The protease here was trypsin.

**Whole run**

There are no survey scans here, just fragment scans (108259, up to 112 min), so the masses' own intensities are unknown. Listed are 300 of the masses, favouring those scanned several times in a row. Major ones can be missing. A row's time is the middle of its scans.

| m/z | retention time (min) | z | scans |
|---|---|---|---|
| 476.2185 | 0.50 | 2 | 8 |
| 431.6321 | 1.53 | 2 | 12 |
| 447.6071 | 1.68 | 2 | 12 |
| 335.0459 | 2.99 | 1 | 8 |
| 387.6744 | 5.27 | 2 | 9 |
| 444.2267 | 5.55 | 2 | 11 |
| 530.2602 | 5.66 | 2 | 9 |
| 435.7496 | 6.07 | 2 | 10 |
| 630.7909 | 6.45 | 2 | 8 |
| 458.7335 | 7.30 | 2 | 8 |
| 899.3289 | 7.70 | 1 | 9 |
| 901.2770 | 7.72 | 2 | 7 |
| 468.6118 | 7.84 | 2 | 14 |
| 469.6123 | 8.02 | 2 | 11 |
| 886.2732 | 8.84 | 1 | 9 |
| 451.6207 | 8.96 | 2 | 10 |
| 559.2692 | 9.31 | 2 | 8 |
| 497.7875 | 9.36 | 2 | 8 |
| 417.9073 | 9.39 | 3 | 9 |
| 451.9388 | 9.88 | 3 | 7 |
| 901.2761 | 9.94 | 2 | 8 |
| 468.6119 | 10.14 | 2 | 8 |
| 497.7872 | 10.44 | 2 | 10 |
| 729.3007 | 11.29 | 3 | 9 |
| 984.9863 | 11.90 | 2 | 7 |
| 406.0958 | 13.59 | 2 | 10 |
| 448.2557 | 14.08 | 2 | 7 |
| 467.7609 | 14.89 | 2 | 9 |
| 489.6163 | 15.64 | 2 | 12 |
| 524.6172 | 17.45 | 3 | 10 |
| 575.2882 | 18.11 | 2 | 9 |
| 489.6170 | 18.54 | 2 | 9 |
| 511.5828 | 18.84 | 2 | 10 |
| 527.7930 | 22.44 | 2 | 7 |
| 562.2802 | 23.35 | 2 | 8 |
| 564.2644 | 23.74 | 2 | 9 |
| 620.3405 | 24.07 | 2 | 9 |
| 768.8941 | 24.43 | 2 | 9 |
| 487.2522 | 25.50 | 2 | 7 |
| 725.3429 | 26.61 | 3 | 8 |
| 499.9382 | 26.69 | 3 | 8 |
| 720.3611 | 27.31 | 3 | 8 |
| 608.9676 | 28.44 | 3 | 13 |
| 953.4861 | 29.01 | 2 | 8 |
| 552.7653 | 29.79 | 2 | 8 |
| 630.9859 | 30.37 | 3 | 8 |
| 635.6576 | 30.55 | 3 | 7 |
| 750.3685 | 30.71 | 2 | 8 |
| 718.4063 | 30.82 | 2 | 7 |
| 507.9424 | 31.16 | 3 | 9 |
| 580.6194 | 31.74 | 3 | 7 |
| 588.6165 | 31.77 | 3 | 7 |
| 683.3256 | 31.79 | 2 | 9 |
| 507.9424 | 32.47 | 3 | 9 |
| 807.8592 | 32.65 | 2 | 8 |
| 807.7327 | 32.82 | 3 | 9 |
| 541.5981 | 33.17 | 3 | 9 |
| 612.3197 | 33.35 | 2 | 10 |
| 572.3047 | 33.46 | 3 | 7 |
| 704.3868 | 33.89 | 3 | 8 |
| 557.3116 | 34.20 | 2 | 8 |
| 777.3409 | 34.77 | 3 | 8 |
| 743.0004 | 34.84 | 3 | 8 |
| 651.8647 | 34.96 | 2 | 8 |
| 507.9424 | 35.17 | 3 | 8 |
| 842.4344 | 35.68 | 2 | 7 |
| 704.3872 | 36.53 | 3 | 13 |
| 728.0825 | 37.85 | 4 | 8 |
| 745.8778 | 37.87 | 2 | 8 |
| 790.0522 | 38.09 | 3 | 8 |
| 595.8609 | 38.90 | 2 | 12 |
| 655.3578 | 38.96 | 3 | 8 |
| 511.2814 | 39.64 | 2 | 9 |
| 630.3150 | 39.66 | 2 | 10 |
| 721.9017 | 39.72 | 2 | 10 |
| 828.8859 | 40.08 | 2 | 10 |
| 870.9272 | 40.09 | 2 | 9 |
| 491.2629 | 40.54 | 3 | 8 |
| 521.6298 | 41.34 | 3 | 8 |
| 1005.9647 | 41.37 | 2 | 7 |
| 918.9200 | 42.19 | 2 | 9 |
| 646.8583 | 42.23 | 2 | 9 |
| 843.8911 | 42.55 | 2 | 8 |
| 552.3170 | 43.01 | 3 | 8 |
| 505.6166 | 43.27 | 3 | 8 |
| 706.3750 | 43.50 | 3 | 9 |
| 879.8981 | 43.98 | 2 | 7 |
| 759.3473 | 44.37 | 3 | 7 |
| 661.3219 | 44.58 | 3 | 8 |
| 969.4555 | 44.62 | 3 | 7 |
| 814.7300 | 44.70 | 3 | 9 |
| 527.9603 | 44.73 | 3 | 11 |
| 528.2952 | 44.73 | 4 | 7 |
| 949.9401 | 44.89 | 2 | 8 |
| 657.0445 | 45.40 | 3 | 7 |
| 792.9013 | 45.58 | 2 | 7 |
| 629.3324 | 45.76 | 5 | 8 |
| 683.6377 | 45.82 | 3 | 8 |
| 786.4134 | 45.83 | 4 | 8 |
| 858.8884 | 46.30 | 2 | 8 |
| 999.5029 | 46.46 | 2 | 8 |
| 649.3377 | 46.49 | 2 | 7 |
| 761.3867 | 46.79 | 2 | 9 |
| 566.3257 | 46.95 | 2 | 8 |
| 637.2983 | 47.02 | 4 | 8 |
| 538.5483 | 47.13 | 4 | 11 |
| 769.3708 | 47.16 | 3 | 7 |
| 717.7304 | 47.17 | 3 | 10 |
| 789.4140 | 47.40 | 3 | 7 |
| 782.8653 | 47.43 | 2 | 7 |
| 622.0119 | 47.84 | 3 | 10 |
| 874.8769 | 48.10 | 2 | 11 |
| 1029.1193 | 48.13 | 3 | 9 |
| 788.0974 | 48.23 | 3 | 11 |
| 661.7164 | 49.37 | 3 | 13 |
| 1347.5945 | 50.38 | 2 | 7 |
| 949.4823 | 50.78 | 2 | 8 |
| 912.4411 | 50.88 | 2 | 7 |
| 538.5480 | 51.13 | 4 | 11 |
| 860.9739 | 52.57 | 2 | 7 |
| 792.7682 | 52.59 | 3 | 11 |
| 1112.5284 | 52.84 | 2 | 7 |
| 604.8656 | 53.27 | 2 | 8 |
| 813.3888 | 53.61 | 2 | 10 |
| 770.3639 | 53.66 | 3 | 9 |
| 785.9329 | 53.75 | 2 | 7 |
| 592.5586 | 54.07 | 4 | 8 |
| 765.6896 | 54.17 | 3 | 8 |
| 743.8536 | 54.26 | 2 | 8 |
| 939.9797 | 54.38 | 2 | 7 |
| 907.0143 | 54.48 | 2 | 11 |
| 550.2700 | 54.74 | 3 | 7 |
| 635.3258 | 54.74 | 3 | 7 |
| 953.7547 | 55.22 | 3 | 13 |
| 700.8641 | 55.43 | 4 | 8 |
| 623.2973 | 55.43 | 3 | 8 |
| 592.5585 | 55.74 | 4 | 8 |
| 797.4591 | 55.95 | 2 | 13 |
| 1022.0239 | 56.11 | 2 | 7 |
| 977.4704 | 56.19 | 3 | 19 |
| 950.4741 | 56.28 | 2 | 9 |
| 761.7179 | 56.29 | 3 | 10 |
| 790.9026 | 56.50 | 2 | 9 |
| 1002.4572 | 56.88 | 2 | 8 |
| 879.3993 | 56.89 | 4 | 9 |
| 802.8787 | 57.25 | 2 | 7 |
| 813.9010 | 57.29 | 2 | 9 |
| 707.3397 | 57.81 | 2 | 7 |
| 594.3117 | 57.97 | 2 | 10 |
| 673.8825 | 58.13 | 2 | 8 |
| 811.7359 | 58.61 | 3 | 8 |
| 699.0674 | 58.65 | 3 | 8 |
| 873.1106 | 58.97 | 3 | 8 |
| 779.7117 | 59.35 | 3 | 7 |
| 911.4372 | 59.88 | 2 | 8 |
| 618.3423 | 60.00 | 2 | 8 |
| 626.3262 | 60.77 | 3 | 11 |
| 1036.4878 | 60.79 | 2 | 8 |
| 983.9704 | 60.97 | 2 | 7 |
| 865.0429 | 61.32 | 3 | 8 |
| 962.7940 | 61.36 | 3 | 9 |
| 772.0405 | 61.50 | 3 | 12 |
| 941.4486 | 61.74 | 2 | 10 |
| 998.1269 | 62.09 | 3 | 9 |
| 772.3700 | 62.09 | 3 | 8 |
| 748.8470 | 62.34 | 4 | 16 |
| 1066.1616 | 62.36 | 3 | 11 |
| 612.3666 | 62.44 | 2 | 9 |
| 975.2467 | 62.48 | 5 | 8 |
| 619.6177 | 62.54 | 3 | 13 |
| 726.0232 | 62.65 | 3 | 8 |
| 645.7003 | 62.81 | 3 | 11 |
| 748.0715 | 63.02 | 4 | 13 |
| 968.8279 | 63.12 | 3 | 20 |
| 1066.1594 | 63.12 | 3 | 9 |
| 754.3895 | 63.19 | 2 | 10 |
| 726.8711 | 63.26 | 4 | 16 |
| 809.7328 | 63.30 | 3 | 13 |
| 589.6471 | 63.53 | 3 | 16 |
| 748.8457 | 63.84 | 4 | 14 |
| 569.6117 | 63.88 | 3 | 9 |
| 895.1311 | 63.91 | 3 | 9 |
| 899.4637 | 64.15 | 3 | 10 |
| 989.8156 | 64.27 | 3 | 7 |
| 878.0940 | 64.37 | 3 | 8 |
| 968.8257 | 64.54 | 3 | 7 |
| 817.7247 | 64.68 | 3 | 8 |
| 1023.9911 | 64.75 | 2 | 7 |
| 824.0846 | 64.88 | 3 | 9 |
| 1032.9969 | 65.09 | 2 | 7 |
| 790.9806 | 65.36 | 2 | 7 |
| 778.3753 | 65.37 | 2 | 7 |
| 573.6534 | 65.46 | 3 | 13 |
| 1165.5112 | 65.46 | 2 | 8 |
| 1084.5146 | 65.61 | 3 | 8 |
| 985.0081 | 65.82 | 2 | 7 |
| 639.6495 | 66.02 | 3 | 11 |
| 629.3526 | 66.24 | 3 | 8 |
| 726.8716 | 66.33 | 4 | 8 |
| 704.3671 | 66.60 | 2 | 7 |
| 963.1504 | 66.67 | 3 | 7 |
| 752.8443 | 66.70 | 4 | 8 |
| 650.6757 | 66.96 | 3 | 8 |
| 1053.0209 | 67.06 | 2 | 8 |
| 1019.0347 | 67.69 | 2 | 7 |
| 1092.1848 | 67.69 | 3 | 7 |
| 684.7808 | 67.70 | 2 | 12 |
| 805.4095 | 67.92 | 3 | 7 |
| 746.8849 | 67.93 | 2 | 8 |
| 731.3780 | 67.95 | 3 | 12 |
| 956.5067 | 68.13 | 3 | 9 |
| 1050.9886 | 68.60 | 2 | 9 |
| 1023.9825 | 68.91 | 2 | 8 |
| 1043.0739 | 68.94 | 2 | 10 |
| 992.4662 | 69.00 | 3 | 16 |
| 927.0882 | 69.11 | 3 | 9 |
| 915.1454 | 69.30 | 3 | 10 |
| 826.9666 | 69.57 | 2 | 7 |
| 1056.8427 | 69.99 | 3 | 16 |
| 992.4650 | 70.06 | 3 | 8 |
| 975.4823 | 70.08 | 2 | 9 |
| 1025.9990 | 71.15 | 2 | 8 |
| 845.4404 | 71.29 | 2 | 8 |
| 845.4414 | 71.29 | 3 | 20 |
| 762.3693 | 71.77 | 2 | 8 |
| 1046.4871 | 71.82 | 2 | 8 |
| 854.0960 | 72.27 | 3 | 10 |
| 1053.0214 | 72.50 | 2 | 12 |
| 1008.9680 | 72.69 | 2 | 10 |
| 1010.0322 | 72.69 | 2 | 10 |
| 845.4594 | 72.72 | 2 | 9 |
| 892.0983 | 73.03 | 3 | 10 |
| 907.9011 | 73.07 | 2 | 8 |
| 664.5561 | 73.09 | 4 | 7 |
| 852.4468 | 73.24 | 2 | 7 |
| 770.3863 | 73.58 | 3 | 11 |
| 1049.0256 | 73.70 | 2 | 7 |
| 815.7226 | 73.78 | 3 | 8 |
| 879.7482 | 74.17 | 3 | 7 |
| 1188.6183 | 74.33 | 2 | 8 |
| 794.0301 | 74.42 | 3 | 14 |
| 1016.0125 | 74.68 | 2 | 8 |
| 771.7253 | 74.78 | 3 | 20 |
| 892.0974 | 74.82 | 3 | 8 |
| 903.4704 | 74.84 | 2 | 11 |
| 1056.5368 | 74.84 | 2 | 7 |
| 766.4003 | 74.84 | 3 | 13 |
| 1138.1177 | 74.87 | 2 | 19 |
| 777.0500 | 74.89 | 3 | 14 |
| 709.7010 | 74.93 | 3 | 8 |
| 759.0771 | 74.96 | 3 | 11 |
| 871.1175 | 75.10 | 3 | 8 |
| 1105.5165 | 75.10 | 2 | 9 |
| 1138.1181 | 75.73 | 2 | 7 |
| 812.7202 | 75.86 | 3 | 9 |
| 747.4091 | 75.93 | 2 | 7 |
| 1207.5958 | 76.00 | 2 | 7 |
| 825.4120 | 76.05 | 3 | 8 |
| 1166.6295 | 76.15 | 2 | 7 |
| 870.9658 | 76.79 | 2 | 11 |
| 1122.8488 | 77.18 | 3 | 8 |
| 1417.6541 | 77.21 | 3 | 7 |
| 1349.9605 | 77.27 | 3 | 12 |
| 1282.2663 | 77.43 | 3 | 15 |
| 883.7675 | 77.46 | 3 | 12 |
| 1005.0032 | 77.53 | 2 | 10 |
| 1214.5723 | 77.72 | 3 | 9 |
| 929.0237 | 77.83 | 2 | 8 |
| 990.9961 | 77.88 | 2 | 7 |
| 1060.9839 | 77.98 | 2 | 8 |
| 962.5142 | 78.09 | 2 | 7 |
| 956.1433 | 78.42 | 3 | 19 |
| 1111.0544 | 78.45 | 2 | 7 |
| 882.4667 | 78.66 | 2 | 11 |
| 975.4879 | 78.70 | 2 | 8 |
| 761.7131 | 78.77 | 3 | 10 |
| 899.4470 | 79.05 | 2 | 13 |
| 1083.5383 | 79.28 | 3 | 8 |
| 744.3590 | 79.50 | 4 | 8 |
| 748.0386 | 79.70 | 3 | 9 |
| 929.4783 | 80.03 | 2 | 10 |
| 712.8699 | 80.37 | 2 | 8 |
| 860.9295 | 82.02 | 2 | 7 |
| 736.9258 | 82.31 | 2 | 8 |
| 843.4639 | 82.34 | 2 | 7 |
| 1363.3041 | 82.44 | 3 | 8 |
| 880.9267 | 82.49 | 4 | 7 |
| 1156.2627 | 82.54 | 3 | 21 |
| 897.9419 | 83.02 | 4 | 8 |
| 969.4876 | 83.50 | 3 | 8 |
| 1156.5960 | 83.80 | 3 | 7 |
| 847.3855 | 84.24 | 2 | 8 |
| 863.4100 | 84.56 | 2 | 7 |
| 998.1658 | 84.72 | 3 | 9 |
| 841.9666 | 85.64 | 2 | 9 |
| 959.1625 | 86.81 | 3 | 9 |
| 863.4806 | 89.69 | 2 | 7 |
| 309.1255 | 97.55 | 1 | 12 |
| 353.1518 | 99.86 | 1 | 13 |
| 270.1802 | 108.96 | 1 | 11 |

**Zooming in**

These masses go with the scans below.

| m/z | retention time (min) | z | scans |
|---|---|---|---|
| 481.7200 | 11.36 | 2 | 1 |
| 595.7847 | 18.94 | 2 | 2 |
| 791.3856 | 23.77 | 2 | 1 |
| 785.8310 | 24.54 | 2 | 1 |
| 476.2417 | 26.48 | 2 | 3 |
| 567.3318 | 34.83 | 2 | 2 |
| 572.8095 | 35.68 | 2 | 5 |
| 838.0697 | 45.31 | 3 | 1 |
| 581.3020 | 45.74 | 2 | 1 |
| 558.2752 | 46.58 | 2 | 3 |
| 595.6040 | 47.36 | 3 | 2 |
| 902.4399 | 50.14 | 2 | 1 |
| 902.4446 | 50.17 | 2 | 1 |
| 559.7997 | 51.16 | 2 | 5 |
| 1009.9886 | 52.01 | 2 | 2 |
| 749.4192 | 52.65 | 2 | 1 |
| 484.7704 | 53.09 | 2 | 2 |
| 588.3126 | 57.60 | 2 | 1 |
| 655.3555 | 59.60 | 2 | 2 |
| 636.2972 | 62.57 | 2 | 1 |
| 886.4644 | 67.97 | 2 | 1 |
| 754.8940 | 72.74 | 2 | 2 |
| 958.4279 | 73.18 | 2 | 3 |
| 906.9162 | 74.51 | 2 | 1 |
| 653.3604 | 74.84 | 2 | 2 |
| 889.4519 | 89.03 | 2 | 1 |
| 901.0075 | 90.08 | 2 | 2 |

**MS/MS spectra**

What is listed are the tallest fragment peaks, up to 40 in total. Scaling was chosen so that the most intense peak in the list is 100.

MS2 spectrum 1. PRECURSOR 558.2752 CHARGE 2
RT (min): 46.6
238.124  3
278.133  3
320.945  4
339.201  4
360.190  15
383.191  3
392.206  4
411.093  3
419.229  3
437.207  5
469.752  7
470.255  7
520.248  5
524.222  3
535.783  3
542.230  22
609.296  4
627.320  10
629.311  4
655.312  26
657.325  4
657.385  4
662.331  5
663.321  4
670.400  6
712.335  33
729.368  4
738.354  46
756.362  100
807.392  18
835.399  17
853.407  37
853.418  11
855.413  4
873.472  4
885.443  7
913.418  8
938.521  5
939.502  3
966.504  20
Annotated peaks:
360.190 → y3 +PIM
542.230 → b5
655.312 → b6 +I
756.362 → b7 +T
853.418 → b8 +P
966.504 → b9 +I
524.222 → b5-18
738.354 → b7-18
835.399 → b8-18
627.320 → a6
437.207 → EHGI internal
Peptide matches:
* AFEHGITPIM, very strong, 99%

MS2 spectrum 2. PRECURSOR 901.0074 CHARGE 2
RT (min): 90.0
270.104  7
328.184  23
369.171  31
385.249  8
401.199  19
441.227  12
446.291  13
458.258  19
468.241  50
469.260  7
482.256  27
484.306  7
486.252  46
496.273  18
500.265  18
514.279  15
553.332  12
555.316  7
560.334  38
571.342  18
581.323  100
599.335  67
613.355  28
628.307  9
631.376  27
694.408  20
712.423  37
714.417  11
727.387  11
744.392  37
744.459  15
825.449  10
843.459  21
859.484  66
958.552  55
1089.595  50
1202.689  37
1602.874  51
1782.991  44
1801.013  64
Annotated peaks:
446.291 → y4
560.334 → y5 +N
631.376 → y6 +A
744.459 → y7 +L
859.484 → y8 +D
958.552 → y9 +V
1089.595 → y10 +M
1202.689 → y11 +L
1602.874 → y15
328.184 → b3 +VVE
486.252 → b5 +GT
599.335 → b6 +I
712.423 → b7 +L
843.459 → b8 +M
613.355 → y6-18
468.241 → b5-18
581.323 → b6-18
694.408 → b7-18
825.449 → b8-18
458.258 → a5
571.342 → a6
1801.013 → precursor
401.199 → EGTI internal
Peptide matches:
* VVEGTILMVDLANSIVK, very strong, 99%

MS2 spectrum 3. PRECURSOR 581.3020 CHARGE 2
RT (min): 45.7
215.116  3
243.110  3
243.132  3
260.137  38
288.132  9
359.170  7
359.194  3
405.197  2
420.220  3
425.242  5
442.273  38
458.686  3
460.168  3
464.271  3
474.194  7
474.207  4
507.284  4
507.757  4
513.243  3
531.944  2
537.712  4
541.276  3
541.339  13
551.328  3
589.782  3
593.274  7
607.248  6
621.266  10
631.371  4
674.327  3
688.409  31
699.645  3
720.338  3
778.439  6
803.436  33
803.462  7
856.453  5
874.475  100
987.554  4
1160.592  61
Annotated peaks:
442.273 → y4
541.339 → y5 +V
688.409 → y6 +F
803.436 → y7 +D
874.475 → y8 +A
987.554 → y9 +I
288.132 → b2 +(carb)-MI
359.170 → b3 +A
474.207 → b4 +D
621.266 → b5 +F
720.338 → b6 +V
425.242 → y4-17
856.453 → y8-18
260.137 → a2
593.274 → a5
Peptide matches:
* (carb)-MIADFVPVAR, strong, 85%
* anything else, very weak, 15%

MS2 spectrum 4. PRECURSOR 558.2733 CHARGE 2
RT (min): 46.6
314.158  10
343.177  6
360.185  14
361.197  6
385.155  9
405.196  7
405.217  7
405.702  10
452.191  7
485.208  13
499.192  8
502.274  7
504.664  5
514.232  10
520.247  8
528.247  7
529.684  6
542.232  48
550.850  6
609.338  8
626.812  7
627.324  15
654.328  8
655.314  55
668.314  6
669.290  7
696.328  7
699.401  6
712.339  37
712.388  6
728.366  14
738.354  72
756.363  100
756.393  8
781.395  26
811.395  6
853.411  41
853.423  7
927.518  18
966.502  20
Same precursor as scan 1 and at about the same time. Recurring here: that scan's b5, b6, b7, b8 and b9.
Annotated peaks:
485.208 → b4
542.232 → b5 +G
655.314 → b6 +I
756.363 → b7 +T
853.423 → b8 +P
966.502 → b9 +I
738.354 → b7-18
627.324 → a6
728.366 → a7
Peptide matches:
* AFEHGITPIM, very strong, 99%

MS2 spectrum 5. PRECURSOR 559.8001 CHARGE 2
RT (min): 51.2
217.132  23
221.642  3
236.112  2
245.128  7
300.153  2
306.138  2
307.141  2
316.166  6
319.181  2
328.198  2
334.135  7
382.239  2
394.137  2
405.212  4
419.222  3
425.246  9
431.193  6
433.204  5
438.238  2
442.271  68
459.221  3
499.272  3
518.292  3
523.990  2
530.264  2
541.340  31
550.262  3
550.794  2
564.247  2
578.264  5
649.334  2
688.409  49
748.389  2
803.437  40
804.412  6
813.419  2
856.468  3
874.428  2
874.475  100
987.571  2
Relative to scan 3, the neutral mass is about 43.00 Da lighter. Recurring here: that scan's y4, y5, y6, y7, y8 and y9. Shifted by that mass: scan 3's b2 to 245.128, b3 to 316.166, b4 to 431.193, b5 to 578.264.
Annotated peaks:
442.271 → y4
541.340 → y5 +V
688.409 → y6 +F
803.437 → y7 +D
874.475 → y8 +A
987.571 → y9 +I
245.128 → b2 +MI
316.166 → b3 +A
431.193 → b4 +D
578.264 → b5 +F
328.198 → y3-17
425.246 → y4-17
856.468 → y8-18
217.132 → a2
550.262 → a5
550.794 → precursor-18(2+)
300.153 → IAD internal
334.135 → ADF internal
433.204 → ADFV internal
459.221 → DFVP internal
Peptide matches:
* MIADFVPVAR, very strong, 99%

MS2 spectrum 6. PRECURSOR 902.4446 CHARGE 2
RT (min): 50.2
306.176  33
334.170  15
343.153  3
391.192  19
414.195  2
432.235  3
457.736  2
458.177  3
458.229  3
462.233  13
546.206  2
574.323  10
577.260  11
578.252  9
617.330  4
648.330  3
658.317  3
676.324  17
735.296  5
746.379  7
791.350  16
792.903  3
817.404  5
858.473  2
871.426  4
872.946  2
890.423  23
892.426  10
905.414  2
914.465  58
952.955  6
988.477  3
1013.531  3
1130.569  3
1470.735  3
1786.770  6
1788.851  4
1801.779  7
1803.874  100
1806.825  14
Annotated peaks:
574.323 → y6
746.379 → y8 +GD
817.404 → y9 +A
914.465 → y10 +P
457.736 → y10(2+)
1013.531 → y11 +V
1470.735 → y16
334.170 → b2 +(cam)-YI
391.192 → b3 +G
462.233 → b4 +A
577.260 → b5 +D
676.324 → b6 +V
791.350 → b7 +D
890.423 → b8 +V
658.317 → b6-18
306.176 → a2
648.330 → a6
1803.874 → precursor
Peptide matches:
* (cam)-YIGADVDVPAGDIGTGAR, moderate, 75%
* anything else, very weak, 25%

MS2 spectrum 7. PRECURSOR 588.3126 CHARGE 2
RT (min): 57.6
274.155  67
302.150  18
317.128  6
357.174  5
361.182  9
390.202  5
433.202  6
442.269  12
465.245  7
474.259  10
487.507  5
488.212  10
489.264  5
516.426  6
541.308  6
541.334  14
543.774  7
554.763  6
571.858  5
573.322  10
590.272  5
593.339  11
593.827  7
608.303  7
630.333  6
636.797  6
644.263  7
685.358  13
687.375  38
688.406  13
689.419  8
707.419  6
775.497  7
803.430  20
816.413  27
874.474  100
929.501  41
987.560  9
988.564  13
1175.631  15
Against scan 5, this peptide measures about 57.02 Da heavier. The peaks in common include scan 5's y4, y5, y6, y7, y8 and y9. Shifted by that mass: scan 5's b2 to 302.150, b4 to 488.212.
Annotated peaks:
442.269 → y4
541.334 → y5 +V
688.406 → y6 +F
803.430 → y7 +D
874.474 → y8 +A
987.560 → y9 +I
302.150 → b2 +(cam)-MI
488.212 → b4 +AD
274.155 → a2
433.202 → ADFV internal
Peptide matches:
* (cam)-MIADFVPVAR, moderate, 75%
* M(cam)IADFVPVAR, very weak, 10%
The doubt is over which residue is modified.

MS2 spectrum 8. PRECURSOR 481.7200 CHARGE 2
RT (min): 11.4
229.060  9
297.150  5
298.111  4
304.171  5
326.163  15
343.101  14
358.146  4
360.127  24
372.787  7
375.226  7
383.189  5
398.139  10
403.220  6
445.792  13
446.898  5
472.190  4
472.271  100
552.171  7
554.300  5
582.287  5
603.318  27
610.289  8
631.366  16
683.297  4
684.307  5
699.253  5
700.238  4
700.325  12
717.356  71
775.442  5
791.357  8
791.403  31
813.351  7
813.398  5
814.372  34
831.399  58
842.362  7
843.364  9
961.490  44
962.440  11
Annotated peaks:
375.226 → y3 +EVK
472.271 → y4 +P
603.318 → y5 +M
717.356 → y6 +N
831.399 → y7 +N
360.127 → b3 +MNN
700.325 → y6-17
813.398 → y7-18
814.372 → y7-17
229.060 → b2-17
343.101 → b3-17
699.253 → b6-18
700.238 → b6-17
962.440 → precursor
Peptide matches:
* MNNMPEVK, very strong, 99%

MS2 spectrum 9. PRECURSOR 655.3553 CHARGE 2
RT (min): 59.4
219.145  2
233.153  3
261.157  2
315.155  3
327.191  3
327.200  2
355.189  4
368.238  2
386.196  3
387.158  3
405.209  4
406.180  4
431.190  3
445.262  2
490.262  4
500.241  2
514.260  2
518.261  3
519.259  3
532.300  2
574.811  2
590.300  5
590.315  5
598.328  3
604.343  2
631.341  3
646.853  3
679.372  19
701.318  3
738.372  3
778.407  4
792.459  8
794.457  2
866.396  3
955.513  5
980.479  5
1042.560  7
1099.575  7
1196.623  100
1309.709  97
Annotated peaks:
532.300 → y5
679.372 → y6 +F
792.459 → y7 +L
955.513 → y8 +Y
1042.560 → y9 +S
1099.575 → y10 +G
1196.623 → y11 +P
355.189 → b4
518.261 → b5 +Y
631.341 → b6 +L
778.407 → b7 +F
590.300 → y11-17(2+)
500.241 → b5-18
327.200 → a4
490.262 → a5
646.853 → precursor-17(2+)
1309.709 → precursor
261.157 → LF internal
Peptide matches:
* LPGSYLFSNIAK, very strong, 99%

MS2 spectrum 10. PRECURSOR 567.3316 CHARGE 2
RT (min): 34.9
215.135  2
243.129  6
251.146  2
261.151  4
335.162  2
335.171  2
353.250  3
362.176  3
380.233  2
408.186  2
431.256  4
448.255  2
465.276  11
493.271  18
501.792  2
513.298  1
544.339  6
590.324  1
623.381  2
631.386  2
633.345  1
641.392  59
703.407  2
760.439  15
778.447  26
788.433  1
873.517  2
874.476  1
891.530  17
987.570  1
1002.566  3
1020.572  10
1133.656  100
Annotated peaks:
261.151 → y3 +GGK
431.256 → y5 +GI
544.339 → y6 +L
641.392 → y7 +P
778.447 → y8 +H
891.530 → y9 +I
1020.572 → y10 +E
243.129 → b2 +LE
493.271 → b4 +IH
590.324 → b5 +P
703.407 → b6 +L
873.517 → b8 +GI
1002.566 → y10-18
215.135 → a2
465.276 → a4
1133.656 → precursor
251.146 → IH internal
Peptide matches:
* LEIHPLGIGGK, very strong, 99%

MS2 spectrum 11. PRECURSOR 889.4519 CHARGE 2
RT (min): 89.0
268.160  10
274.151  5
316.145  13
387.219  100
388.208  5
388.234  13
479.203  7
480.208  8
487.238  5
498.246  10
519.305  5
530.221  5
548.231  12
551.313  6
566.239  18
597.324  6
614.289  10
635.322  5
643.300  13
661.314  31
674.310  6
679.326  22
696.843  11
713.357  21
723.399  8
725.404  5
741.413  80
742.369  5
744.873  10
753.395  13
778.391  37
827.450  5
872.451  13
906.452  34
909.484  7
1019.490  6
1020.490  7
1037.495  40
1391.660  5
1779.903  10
Annotated peaks:
387.219 → y4
741.413 → y8
872.451 → y9 +M
316.145 → b3 +DSL
479.203 → b4 +Y
566.239 → b5 +S
679.326 → b6 +I
778.391 → b7 +V
906.452 → b8 +Q
1037.495 → b9 +M
1391.660 → b13
723.399 → y8-18
548.231 → b5-18
661.314 → b6-18
1019.490 → b9-18
1020.490 → b9-17
551.313 → PSGIPV internal
Peptide matches:
* DSLYSIVQMPSGIPVAT, strong, 90%

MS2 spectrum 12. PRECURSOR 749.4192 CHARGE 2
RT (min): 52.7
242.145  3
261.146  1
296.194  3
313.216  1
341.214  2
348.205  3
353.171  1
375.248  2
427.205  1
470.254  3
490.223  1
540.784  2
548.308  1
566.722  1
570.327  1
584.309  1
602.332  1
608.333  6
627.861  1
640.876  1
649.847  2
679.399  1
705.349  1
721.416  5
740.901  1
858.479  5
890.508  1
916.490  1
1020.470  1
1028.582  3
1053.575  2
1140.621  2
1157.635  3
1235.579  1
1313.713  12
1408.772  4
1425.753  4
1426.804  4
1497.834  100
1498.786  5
Annotated peaks:
608.333 → y5
721.416 → y6 +L
858.479 → y7 +H
1028.582 → y9 +GI
1157.635 → y10 +E
1313.713 → y12 +GV
1426.804 → y13 +L
242.145 → b3 +ALG
341.214 → b4 +V
470.254 → b5 +E
890.508 → b9
1053.575 → b10 +Y
1140.621 → y10-17
1408.772 → y13-18
740.901 → precursor-17(2+)
1497.834 → precursor
Peptide matches:
* ALGVEGIHLYALNK, very strong, 99%

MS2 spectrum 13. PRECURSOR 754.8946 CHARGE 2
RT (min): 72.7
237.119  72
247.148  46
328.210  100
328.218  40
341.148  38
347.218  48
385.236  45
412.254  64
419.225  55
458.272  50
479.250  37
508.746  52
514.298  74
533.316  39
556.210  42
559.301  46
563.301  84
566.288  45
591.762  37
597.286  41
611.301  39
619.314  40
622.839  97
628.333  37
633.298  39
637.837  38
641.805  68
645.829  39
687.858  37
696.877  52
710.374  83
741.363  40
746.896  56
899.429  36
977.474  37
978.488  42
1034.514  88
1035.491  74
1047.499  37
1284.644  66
Annotated peaks:
237.119 → y2 +FA
977.474 → y8
1034.514 → y9 +G
641.805 → y11(2+) +TF
328.218 → b3 +IIT
563.301 → b10(2+)
710.374 → b12(2+) +FF
508.746 → y9-18(2+)
633.298 → y11-17(2+)
514.298 → b5-18
628.333 → b11-17(2+)
419.225 → ITFG internal
741.363 → PRPQDF internal
Peptide matches:
* IITFGPRPQDFFA, very strong, 98%

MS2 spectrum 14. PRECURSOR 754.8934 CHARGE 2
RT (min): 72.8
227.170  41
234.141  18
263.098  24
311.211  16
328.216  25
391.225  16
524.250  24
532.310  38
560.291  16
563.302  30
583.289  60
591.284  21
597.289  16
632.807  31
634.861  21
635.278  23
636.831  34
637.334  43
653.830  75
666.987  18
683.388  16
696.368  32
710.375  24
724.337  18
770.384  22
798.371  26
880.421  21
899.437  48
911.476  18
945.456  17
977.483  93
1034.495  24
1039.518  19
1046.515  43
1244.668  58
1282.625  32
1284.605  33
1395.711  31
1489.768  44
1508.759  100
Same precursor as scan 13 and at about the same time. Shared peaks include scan 13's b3, b10(2+), b12(2+), y8 and y9.
Annotated peaks:
724.337 → y6
880.421 → y7 +R
977.483 → y8 +P
1034.495 → y9 +G
591.284 → y10(2+) +F
1282.625 → y11 +T
1395.711 → y12 +I
227.170 → b2 +II
328.216 → b3 +T
532.310 → b5 +FG
563.302 → b10(2+)
636.831 → b11(2+) +F
710.375 → b12(2+) +F
632.807 → y11-18(2+)
635.278 → PQDFF internal
637.334 → b11(2+) 13C
Peptide matches:
* IITFGPRPQDFFA, very strong, 99%

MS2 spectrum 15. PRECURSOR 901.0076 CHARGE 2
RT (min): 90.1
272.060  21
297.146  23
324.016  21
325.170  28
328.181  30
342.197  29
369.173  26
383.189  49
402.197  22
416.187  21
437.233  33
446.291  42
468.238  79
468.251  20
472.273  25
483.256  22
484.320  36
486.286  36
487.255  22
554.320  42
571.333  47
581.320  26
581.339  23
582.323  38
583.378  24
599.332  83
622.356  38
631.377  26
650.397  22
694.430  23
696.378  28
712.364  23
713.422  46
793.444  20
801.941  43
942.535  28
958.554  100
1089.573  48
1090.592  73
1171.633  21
Same precursor as scan 2 and at about the same time. The peaks in common include that scan's b3, b6, y4, y6 and y9.
Annotated peaks:
446.291 → y4
631.377 → y6 +AN
958.554 → y9 +VDL
801.941 → y15(2+)
328.181 → b3 +VVE
599.332 → b6 +GTI
942.535 → b9 +LMV
793.444 → y15-17(2+)
468.251 → b5-18
581.320 → b6-18
Peptide matches:
* VVEGTILMVDLANSIVK, strong, 90%

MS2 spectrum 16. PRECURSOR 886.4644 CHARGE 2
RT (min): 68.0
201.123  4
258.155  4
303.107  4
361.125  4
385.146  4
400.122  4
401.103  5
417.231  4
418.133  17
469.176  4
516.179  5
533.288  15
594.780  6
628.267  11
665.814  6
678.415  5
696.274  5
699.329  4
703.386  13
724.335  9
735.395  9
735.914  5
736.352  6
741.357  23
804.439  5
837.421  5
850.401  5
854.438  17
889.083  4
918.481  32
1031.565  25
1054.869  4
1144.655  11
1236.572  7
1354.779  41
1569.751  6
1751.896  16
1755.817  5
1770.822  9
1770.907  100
Annotated peaks:
533.288 → y5
703.386 → y7 +GI
804.439 → y8 +T
918.481 → y9 +N
1031.565 → y10 +I
1144.655 → y11 +I
1354.779 → y13 +PL
735.395 → y14(2+) +D
303.107 → b3 +GNM
418.133 → b4 +D
628.267 → b6 +PL
741.357 → b7 +I
854.438 → b8 +I
400.122 → b4-18
401.103 → b4-17
724.335 → b7-17
837.421 → b8-17
201.123 → SL internal
Peptide matches:
* GNMDPLIINTGIGSLEK, very strong, 99%

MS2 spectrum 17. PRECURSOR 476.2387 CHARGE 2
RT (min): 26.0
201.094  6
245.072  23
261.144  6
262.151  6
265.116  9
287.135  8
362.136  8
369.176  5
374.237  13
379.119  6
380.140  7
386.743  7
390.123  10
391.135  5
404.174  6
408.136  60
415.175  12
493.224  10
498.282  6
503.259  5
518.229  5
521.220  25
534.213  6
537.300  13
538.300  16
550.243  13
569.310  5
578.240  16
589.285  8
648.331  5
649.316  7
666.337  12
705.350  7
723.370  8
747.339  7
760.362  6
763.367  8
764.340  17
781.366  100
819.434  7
Annotated peaks:
374.237 → y3 +LKN
537.300 → y4 +Y
666.337 → y5 +E
781.366 → y6 +D
415.175 → b4
578.240 → b5 +Y
648.331 → y5-18
649.316 → y5-17
764.340 → y6-17
550.243 → a5
390.123 → DEY-18 internal
408.136 → DEY internal
521.220 → IDEY internal
Peptide matches:
* GIDEYLKN, very strong, 99%

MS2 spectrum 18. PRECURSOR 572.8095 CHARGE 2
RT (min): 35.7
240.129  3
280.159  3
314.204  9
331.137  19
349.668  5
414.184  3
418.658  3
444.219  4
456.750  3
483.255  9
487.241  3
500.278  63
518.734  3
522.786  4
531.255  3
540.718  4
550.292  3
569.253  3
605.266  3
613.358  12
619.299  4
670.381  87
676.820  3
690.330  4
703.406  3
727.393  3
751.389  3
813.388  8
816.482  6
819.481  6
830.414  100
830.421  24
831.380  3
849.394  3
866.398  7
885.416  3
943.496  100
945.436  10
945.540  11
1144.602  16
Annotated peaks:
500.278 → y4
613.358 → y5 +L
670.381 → y6 +G
830.414 → y7 +C(cam)
943.496 → y8 +I
314.204 → b3 +TVI
531.255 → b5 +C(cam)G
483.255 → y4-17
813.388 → y7-17
Peptide matches:
* TVIC(cam)GLPVER as its M+1 isotope, very strong, 99%

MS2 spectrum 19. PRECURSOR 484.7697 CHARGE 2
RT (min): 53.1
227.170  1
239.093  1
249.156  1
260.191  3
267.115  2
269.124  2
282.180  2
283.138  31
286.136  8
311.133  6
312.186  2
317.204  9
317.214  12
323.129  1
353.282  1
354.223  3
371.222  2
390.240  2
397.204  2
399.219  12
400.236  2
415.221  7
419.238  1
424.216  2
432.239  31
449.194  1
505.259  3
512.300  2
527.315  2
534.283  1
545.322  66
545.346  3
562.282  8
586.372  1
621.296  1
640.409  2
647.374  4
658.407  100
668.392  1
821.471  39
Annotated peaks: none made
Peptide matches: not identified

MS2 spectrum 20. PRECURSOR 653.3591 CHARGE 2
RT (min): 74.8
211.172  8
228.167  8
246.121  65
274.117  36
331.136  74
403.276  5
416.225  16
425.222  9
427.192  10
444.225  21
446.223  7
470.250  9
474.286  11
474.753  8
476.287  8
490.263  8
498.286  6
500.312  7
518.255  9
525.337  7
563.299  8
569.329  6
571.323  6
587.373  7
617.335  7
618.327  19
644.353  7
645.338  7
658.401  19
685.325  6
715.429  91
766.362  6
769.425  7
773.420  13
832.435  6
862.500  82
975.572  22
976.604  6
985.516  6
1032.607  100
Annotated peaks:
474.286 → y4
587.373 → y5 +L
658.401 → y6 +A
715.429 → y7 +G
862.500 → y8 +F
975.572 → y9 +L
1032.607 → y10 +G
274.117 → b2 +C(cam)I
331.136 → b3 +G
444.225 → b4 +L
832.435 → b8
228.167 → y2-18
246.121 → a2
644.353 → precursor-18(2+)
Peptide matches:
* C(cam)IGLFGALEVVK, very strong, 99%

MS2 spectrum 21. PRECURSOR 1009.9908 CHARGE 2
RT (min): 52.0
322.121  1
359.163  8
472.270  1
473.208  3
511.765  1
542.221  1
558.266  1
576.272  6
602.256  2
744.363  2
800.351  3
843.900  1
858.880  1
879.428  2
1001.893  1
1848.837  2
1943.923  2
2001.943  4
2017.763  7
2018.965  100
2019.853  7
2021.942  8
Annotated peaks:
359.163 → y3 +PWG
473.208 → y4 +N
602.256 → y5 +E
800.351 → y7 +PT
1848.837 → y16
576.272 → b5
744.363 → b7 +PA
879.428 → b16(2+)
1943.923 → b17 +W
558.266 → b5-18
2018.965 → precursor
Peptide matches:
* IGYNQPAGVRYPTENPWG, strong, 90%

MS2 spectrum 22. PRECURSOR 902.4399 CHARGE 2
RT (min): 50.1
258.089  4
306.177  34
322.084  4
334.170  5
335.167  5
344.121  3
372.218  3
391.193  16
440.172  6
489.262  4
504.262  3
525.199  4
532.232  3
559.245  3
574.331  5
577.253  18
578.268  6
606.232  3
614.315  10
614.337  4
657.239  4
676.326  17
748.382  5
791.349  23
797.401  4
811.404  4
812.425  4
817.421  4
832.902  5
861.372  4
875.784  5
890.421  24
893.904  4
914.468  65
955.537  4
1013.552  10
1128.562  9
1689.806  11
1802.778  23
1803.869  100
Annotated peaks:
574.331 → y6
817.421 → y9 +AGD
914.468 → y10 +P
1013.552 → y11 +V
1128.562 → y12 +D
614.315 → y13(2+) +V
334.170 → b2 +(cam)-YI
391.193 → b3 +G
577.253 → b5 +AD
676.326 → b6 +V
791.349 → b7 +D
890.421 → b8 +V
559.245 → b5-18
306.177 → a2
1803.869 → precursor
Peptide matches:
* (cam)-YIGADVDVPAGDIGTGAR, weak, 40%
* anything else, weak, 60%

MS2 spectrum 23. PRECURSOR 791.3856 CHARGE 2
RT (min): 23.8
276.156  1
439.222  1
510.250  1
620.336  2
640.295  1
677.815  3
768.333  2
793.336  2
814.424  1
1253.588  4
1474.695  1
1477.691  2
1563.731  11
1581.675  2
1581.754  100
Annotated peaks:
276.156 → y2 +EK
439.222 → y3 +Y
510.250 → y4 +A
768.333 → y6 +EE
1253.588 → y10
677.815 → y11(2+) +T
814.424 → b7
1581.754 → precursor
Peptide matches:
* NLTKDEIEEAYEK, strong, 90%

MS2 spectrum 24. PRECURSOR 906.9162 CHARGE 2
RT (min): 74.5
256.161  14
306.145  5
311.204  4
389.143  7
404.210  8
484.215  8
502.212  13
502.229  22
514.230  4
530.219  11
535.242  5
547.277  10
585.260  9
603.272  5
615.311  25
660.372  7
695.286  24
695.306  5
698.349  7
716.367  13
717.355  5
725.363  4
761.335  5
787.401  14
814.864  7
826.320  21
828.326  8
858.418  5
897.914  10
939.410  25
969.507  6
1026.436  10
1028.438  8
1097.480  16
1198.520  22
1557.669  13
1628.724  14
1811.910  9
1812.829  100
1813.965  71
Annotated peaks:
404.210 → y3 +EQK
535.242 → y4 +M
695.286 → y5 +C(cam)
826.320 → y6 +M
939.410 → y7 +I
1026.436 → y8 +S
1097.480 → y9 +A
1198.520 → y10 +T
1557.669 → y13 +MDL
1628.724 → y14 +A
814.864 → y14(2+)
256.161 → b3 +LAA
502.229 → b5 +MD
615.311 → b6 +L
716.367 → b7 +T
787.401 → b8 +A
484.215 → b5-18
698.349 → b7-18
969.507 → b10-18
897.914 → precursor-18(2+)
1812.829 → precursor
Peptide matches:
* LAAMDLTASIMC(cam)MEQK, very strong, 99%

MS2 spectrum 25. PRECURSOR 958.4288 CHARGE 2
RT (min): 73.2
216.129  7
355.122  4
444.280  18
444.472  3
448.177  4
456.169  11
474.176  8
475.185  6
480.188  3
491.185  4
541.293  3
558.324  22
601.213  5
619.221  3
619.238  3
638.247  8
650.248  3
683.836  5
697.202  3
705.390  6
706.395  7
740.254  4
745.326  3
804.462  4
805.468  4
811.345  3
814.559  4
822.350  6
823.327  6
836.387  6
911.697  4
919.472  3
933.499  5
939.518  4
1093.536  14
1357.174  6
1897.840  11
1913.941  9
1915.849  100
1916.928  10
Annotated peaks:
444.280 → y4
558.324 → y5 +N
705.390 → y6 +F
804.462 → y7 +V
933.499 → y8 +E
1093.536 → y9 +C(cam)
836.387 → y14(2+)
474.176 → b5
823.327 → b7 +YW
541.293 → y5-17
355.122 → b4-18
456.169 → b5-18
619.238 → b6-18
1915.849 → precursor
805.468 → y7 13C
Peptide matches:
* EDAGTYWC(cam)EVFNPISK, very strong, 99%

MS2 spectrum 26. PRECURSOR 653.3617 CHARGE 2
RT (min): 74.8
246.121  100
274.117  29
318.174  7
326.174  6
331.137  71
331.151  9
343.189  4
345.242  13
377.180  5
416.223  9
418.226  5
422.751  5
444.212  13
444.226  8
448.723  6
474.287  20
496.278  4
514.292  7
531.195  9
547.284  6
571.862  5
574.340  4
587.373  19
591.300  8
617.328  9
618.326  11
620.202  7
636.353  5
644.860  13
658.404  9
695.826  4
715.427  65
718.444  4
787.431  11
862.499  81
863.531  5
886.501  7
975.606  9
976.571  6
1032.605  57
Same precursor as scan 20 and at about the same time. The peaks in common include scan 20's b3, b4, y4, y5, y6, y7, y8 and y10.
Annotated peaks:
345.242 → y3 +VVK
474.287 → y4 +E
587.373 → y5 +L
658.404 → y6 +A
715.427 → y7 +G
862.499 → y8 +F
975.606 → y9 +L
1032.605 → y10 +G
274.117 → b2 +C(cam)I
331.137 → b3 +G
444.226 → b4 +L
591.300 → b5 +F
422.751 → y8-18(2+)
246.121 → a2
644.860 → precursor-17(2+)
Peptide matches:
* C(cam)IGLFGALEVVK, very strong, 99%

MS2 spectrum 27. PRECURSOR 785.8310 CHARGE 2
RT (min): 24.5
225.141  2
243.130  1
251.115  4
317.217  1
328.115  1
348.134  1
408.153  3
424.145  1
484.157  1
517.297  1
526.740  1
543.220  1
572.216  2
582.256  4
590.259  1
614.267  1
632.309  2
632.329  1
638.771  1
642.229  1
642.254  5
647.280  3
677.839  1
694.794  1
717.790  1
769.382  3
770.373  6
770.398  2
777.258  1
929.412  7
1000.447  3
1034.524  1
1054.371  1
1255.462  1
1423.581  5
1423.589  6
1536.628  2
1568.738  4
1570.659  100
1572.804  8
Annotated peaks:
317.217 → y3 +GIK
517.297 → y5 +AE
632.329 → y6 +D
769.382 → y7 +H
929.412 → y8 +C(cam)
1000.447 → y9 +A
582.256 → y10(2+) +Y
1423.589 → y12 +ME
408.153 → b3 +FME
642.254 → b5 +YA
1054.371 → b8 +C(cam)HD
1570.659 → precursor
Peptide matches:
* FMEYAC(cam)HDAEGIK, very strong, 99%

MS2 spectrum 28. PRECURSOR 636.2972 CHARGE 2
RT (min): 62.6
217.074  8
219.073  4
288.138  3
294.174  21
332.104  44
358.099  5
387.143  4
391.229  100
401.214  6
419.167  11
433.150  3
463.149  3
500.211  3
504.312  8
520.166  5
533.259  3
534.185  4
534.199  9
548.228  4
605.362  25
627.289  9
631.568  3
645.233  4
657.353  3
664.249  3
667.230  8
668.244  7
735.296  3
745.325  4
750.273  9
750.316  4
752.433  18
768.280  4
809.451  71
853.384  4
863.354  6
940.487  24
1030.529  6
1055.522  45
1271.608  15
Annotated peaks:
294.174 → y2 +FK
391.229 → y3 +P
504.312 → y4 +I
605.362 → y5 +T
752.433 → y6 +F
809.451 → y7 +G
940.487 → y8 +M
1055.522 → y9 +D
332.104 → b3 +SED
463.149 → b4 +M
520.166 → b5 +G
667.230 → b6 +F
768.280 → b7 +T
750.273 → b7-18
863.354 → b8-18
627.289 → precursor-18(2+)
Peptide matches:
* SEDMGFTIPFK, very strong, 99%

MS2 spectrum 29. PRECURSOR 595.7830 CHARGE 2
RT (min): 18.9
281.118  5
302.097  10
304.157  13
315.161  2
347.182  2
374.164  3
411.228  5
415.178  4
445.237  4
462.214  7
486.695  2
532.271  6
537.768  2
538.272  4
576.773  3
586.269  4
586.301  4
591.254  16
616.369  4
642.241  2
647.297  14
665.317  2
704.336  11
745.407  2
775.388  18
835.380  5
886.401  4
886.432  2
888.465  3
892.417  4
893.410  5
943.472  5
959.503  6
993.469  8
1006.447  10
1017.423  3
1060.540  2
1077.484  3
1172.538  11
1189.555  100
Annotated peaks: none made
Peptide matches: unknown

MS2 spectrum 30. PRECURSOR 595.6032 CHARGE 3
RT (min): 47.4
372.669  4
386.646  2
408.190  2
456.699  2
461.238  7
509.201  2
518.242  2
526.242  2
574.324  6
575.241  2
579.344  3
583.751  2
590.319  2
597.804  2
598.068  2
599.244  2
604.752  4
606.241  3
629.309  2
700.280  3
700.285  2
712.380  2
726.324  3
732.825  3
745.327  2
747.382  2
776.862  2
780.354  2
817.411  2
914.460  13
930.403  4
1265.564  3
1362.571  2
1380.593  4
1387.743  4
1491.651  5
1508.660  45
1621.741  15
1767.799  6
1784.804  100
Annotated peaks:
461.238 → y5
574.324 → y6 +I
817.411 → y9 +AGD
914.460 → y10 +P
583.751 → y12(2+) +D(ca)V
1265.564 → y13 +V
1380.593 → y14 +D
726.324 → y15(2+) +A
1508.660 → y16 +G
1621.741 → y17 +I
575.241 → y12-17(2+)
1362.571 → y14-18
1491.651 → y16-17
1784.804 → precursor
Peptide matches:
* YIGADVDVPAGDIGTGAR with a calcium ion in place of two protons (+37.947 Da) (unlocalised), strong, 90%

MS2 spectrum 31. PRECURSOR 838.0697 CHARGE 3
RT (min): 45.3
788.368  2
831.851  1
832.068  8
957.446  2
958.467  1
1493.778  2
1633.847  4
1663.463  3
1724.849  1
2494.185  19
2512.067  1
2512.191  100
Annotated peaks:
788.368 → y7
957.446 → y18(2+)
1493.778 → b14
1724.849 → b16 +C(cam)A
832.068 → precursor-18(3+)
Peptide matches:
* EVKD(me)ISGLTHGVGWC(cam)APQQGAC(cam)K, very weak, 25%
* E(me)VKDISGLTHGVGWC(cam)APQQGAC(cam)K, very weak, 10%
* anything else, moderate, 65%
The doubt is over which residue is modified.

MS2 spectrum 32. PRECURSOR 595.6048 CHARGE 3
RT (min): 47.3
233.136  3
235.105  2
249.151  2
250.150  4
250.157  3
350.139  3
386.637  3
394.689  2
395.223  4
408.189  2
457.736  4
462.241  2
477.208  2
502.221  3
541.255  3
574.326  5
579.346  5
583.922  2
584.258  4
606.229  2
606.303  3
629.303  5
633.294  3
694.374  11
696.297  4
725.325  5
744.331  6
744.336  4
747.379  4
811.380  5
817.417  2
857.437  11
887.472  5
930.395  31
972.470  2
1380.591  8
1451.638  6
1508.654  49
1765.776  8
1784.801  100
Annotated peaks:
574.326 → y6
817.417 → y9 +AGD
457.736 → y10(2+) +P
633.294 → y13(2+) +VD(ca)V
1380.591 → y14 +D
1451.638 → y15 +A
1508.654 → y16 +G
811.380 → y17(2+) +I
541.255 → y17(3+)
502.221 → b5-18
1784.801 → precursor
Peptide matches:
* YIGADVDVPAGDIGTGAR with a calcium ion in place of two protons (+37.947 Da) (unlocalised), weak, 40%
* anything else, weak, 60%

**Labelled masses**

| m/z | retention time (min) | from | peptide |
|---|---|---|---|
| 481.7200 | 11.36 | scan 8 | MNNMPEVK |
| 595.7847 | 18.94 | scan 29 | unlabelled |
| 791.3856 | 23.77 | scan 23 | NLTKDEIEEAYEK |
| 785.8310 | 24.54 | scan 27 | FMEYAC(cam)HDAEGIK |
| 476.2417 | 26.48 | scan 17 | GIDEYLKN |
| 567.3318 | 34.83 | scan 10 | LEIHPLGIGGK |
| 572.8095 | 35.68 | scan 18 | TVIC(cam)GLPVER as its M+1 isotope |
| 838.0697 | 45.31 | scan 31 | EVKD(me)ISGLTHGVGWC(cam)APQQGAC(cam)K (only a guess) |
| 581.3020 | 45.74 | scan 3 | (carb)-MIADFVPVAR |
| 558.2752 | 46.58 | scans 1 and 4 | AFEHGITPIM |
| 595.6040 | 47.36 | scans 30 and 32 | YIGADVDVPAGDIGTGAR with a calcium ion in place of two protons (+37.947 Da) (unlocalised) |
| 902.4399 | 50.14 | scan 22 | (cam)-YIGADVDVPAGDIGTGAR (only a guess) |
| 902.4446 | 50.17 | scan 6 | (cam)-YIGADVDVPAGDIGTGAR (uncertain) |
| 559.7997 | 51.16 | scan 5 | MIADFVPVAR |
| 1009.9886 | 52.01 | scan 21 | IGYNQPAGVRYPTENPWG |
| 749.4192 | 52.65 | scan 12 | ALGVEGIHLYALNK |
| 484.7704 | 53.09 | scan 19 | unlabelled |
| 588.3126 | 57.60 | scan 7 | (cam)-MIADFVPVAR (site uncertain) |
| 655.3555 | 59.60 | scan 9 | LPGSYLFSNIAK |
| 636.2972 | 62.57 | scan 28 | SEDMGFTIPFK |
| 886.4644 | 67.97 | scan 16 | GNMDPLIINTGIGSLEK |
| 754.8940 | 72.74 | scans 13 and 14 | IITFGPRPQDFFA |
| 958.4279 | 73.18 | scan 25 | EDAGTYWC(cam)EVFNPISK |
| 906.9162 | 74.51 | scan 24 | LAAMDLTASIMC(cam)MEQK |
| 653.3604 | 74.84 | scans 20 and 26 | C(cam)IGLFGALEVVK |
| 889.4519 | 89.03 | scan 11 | DSLYSIVQMPSGIPVAT |
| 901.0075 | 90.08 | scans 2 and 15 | VVEGTILMVDLANSIVK |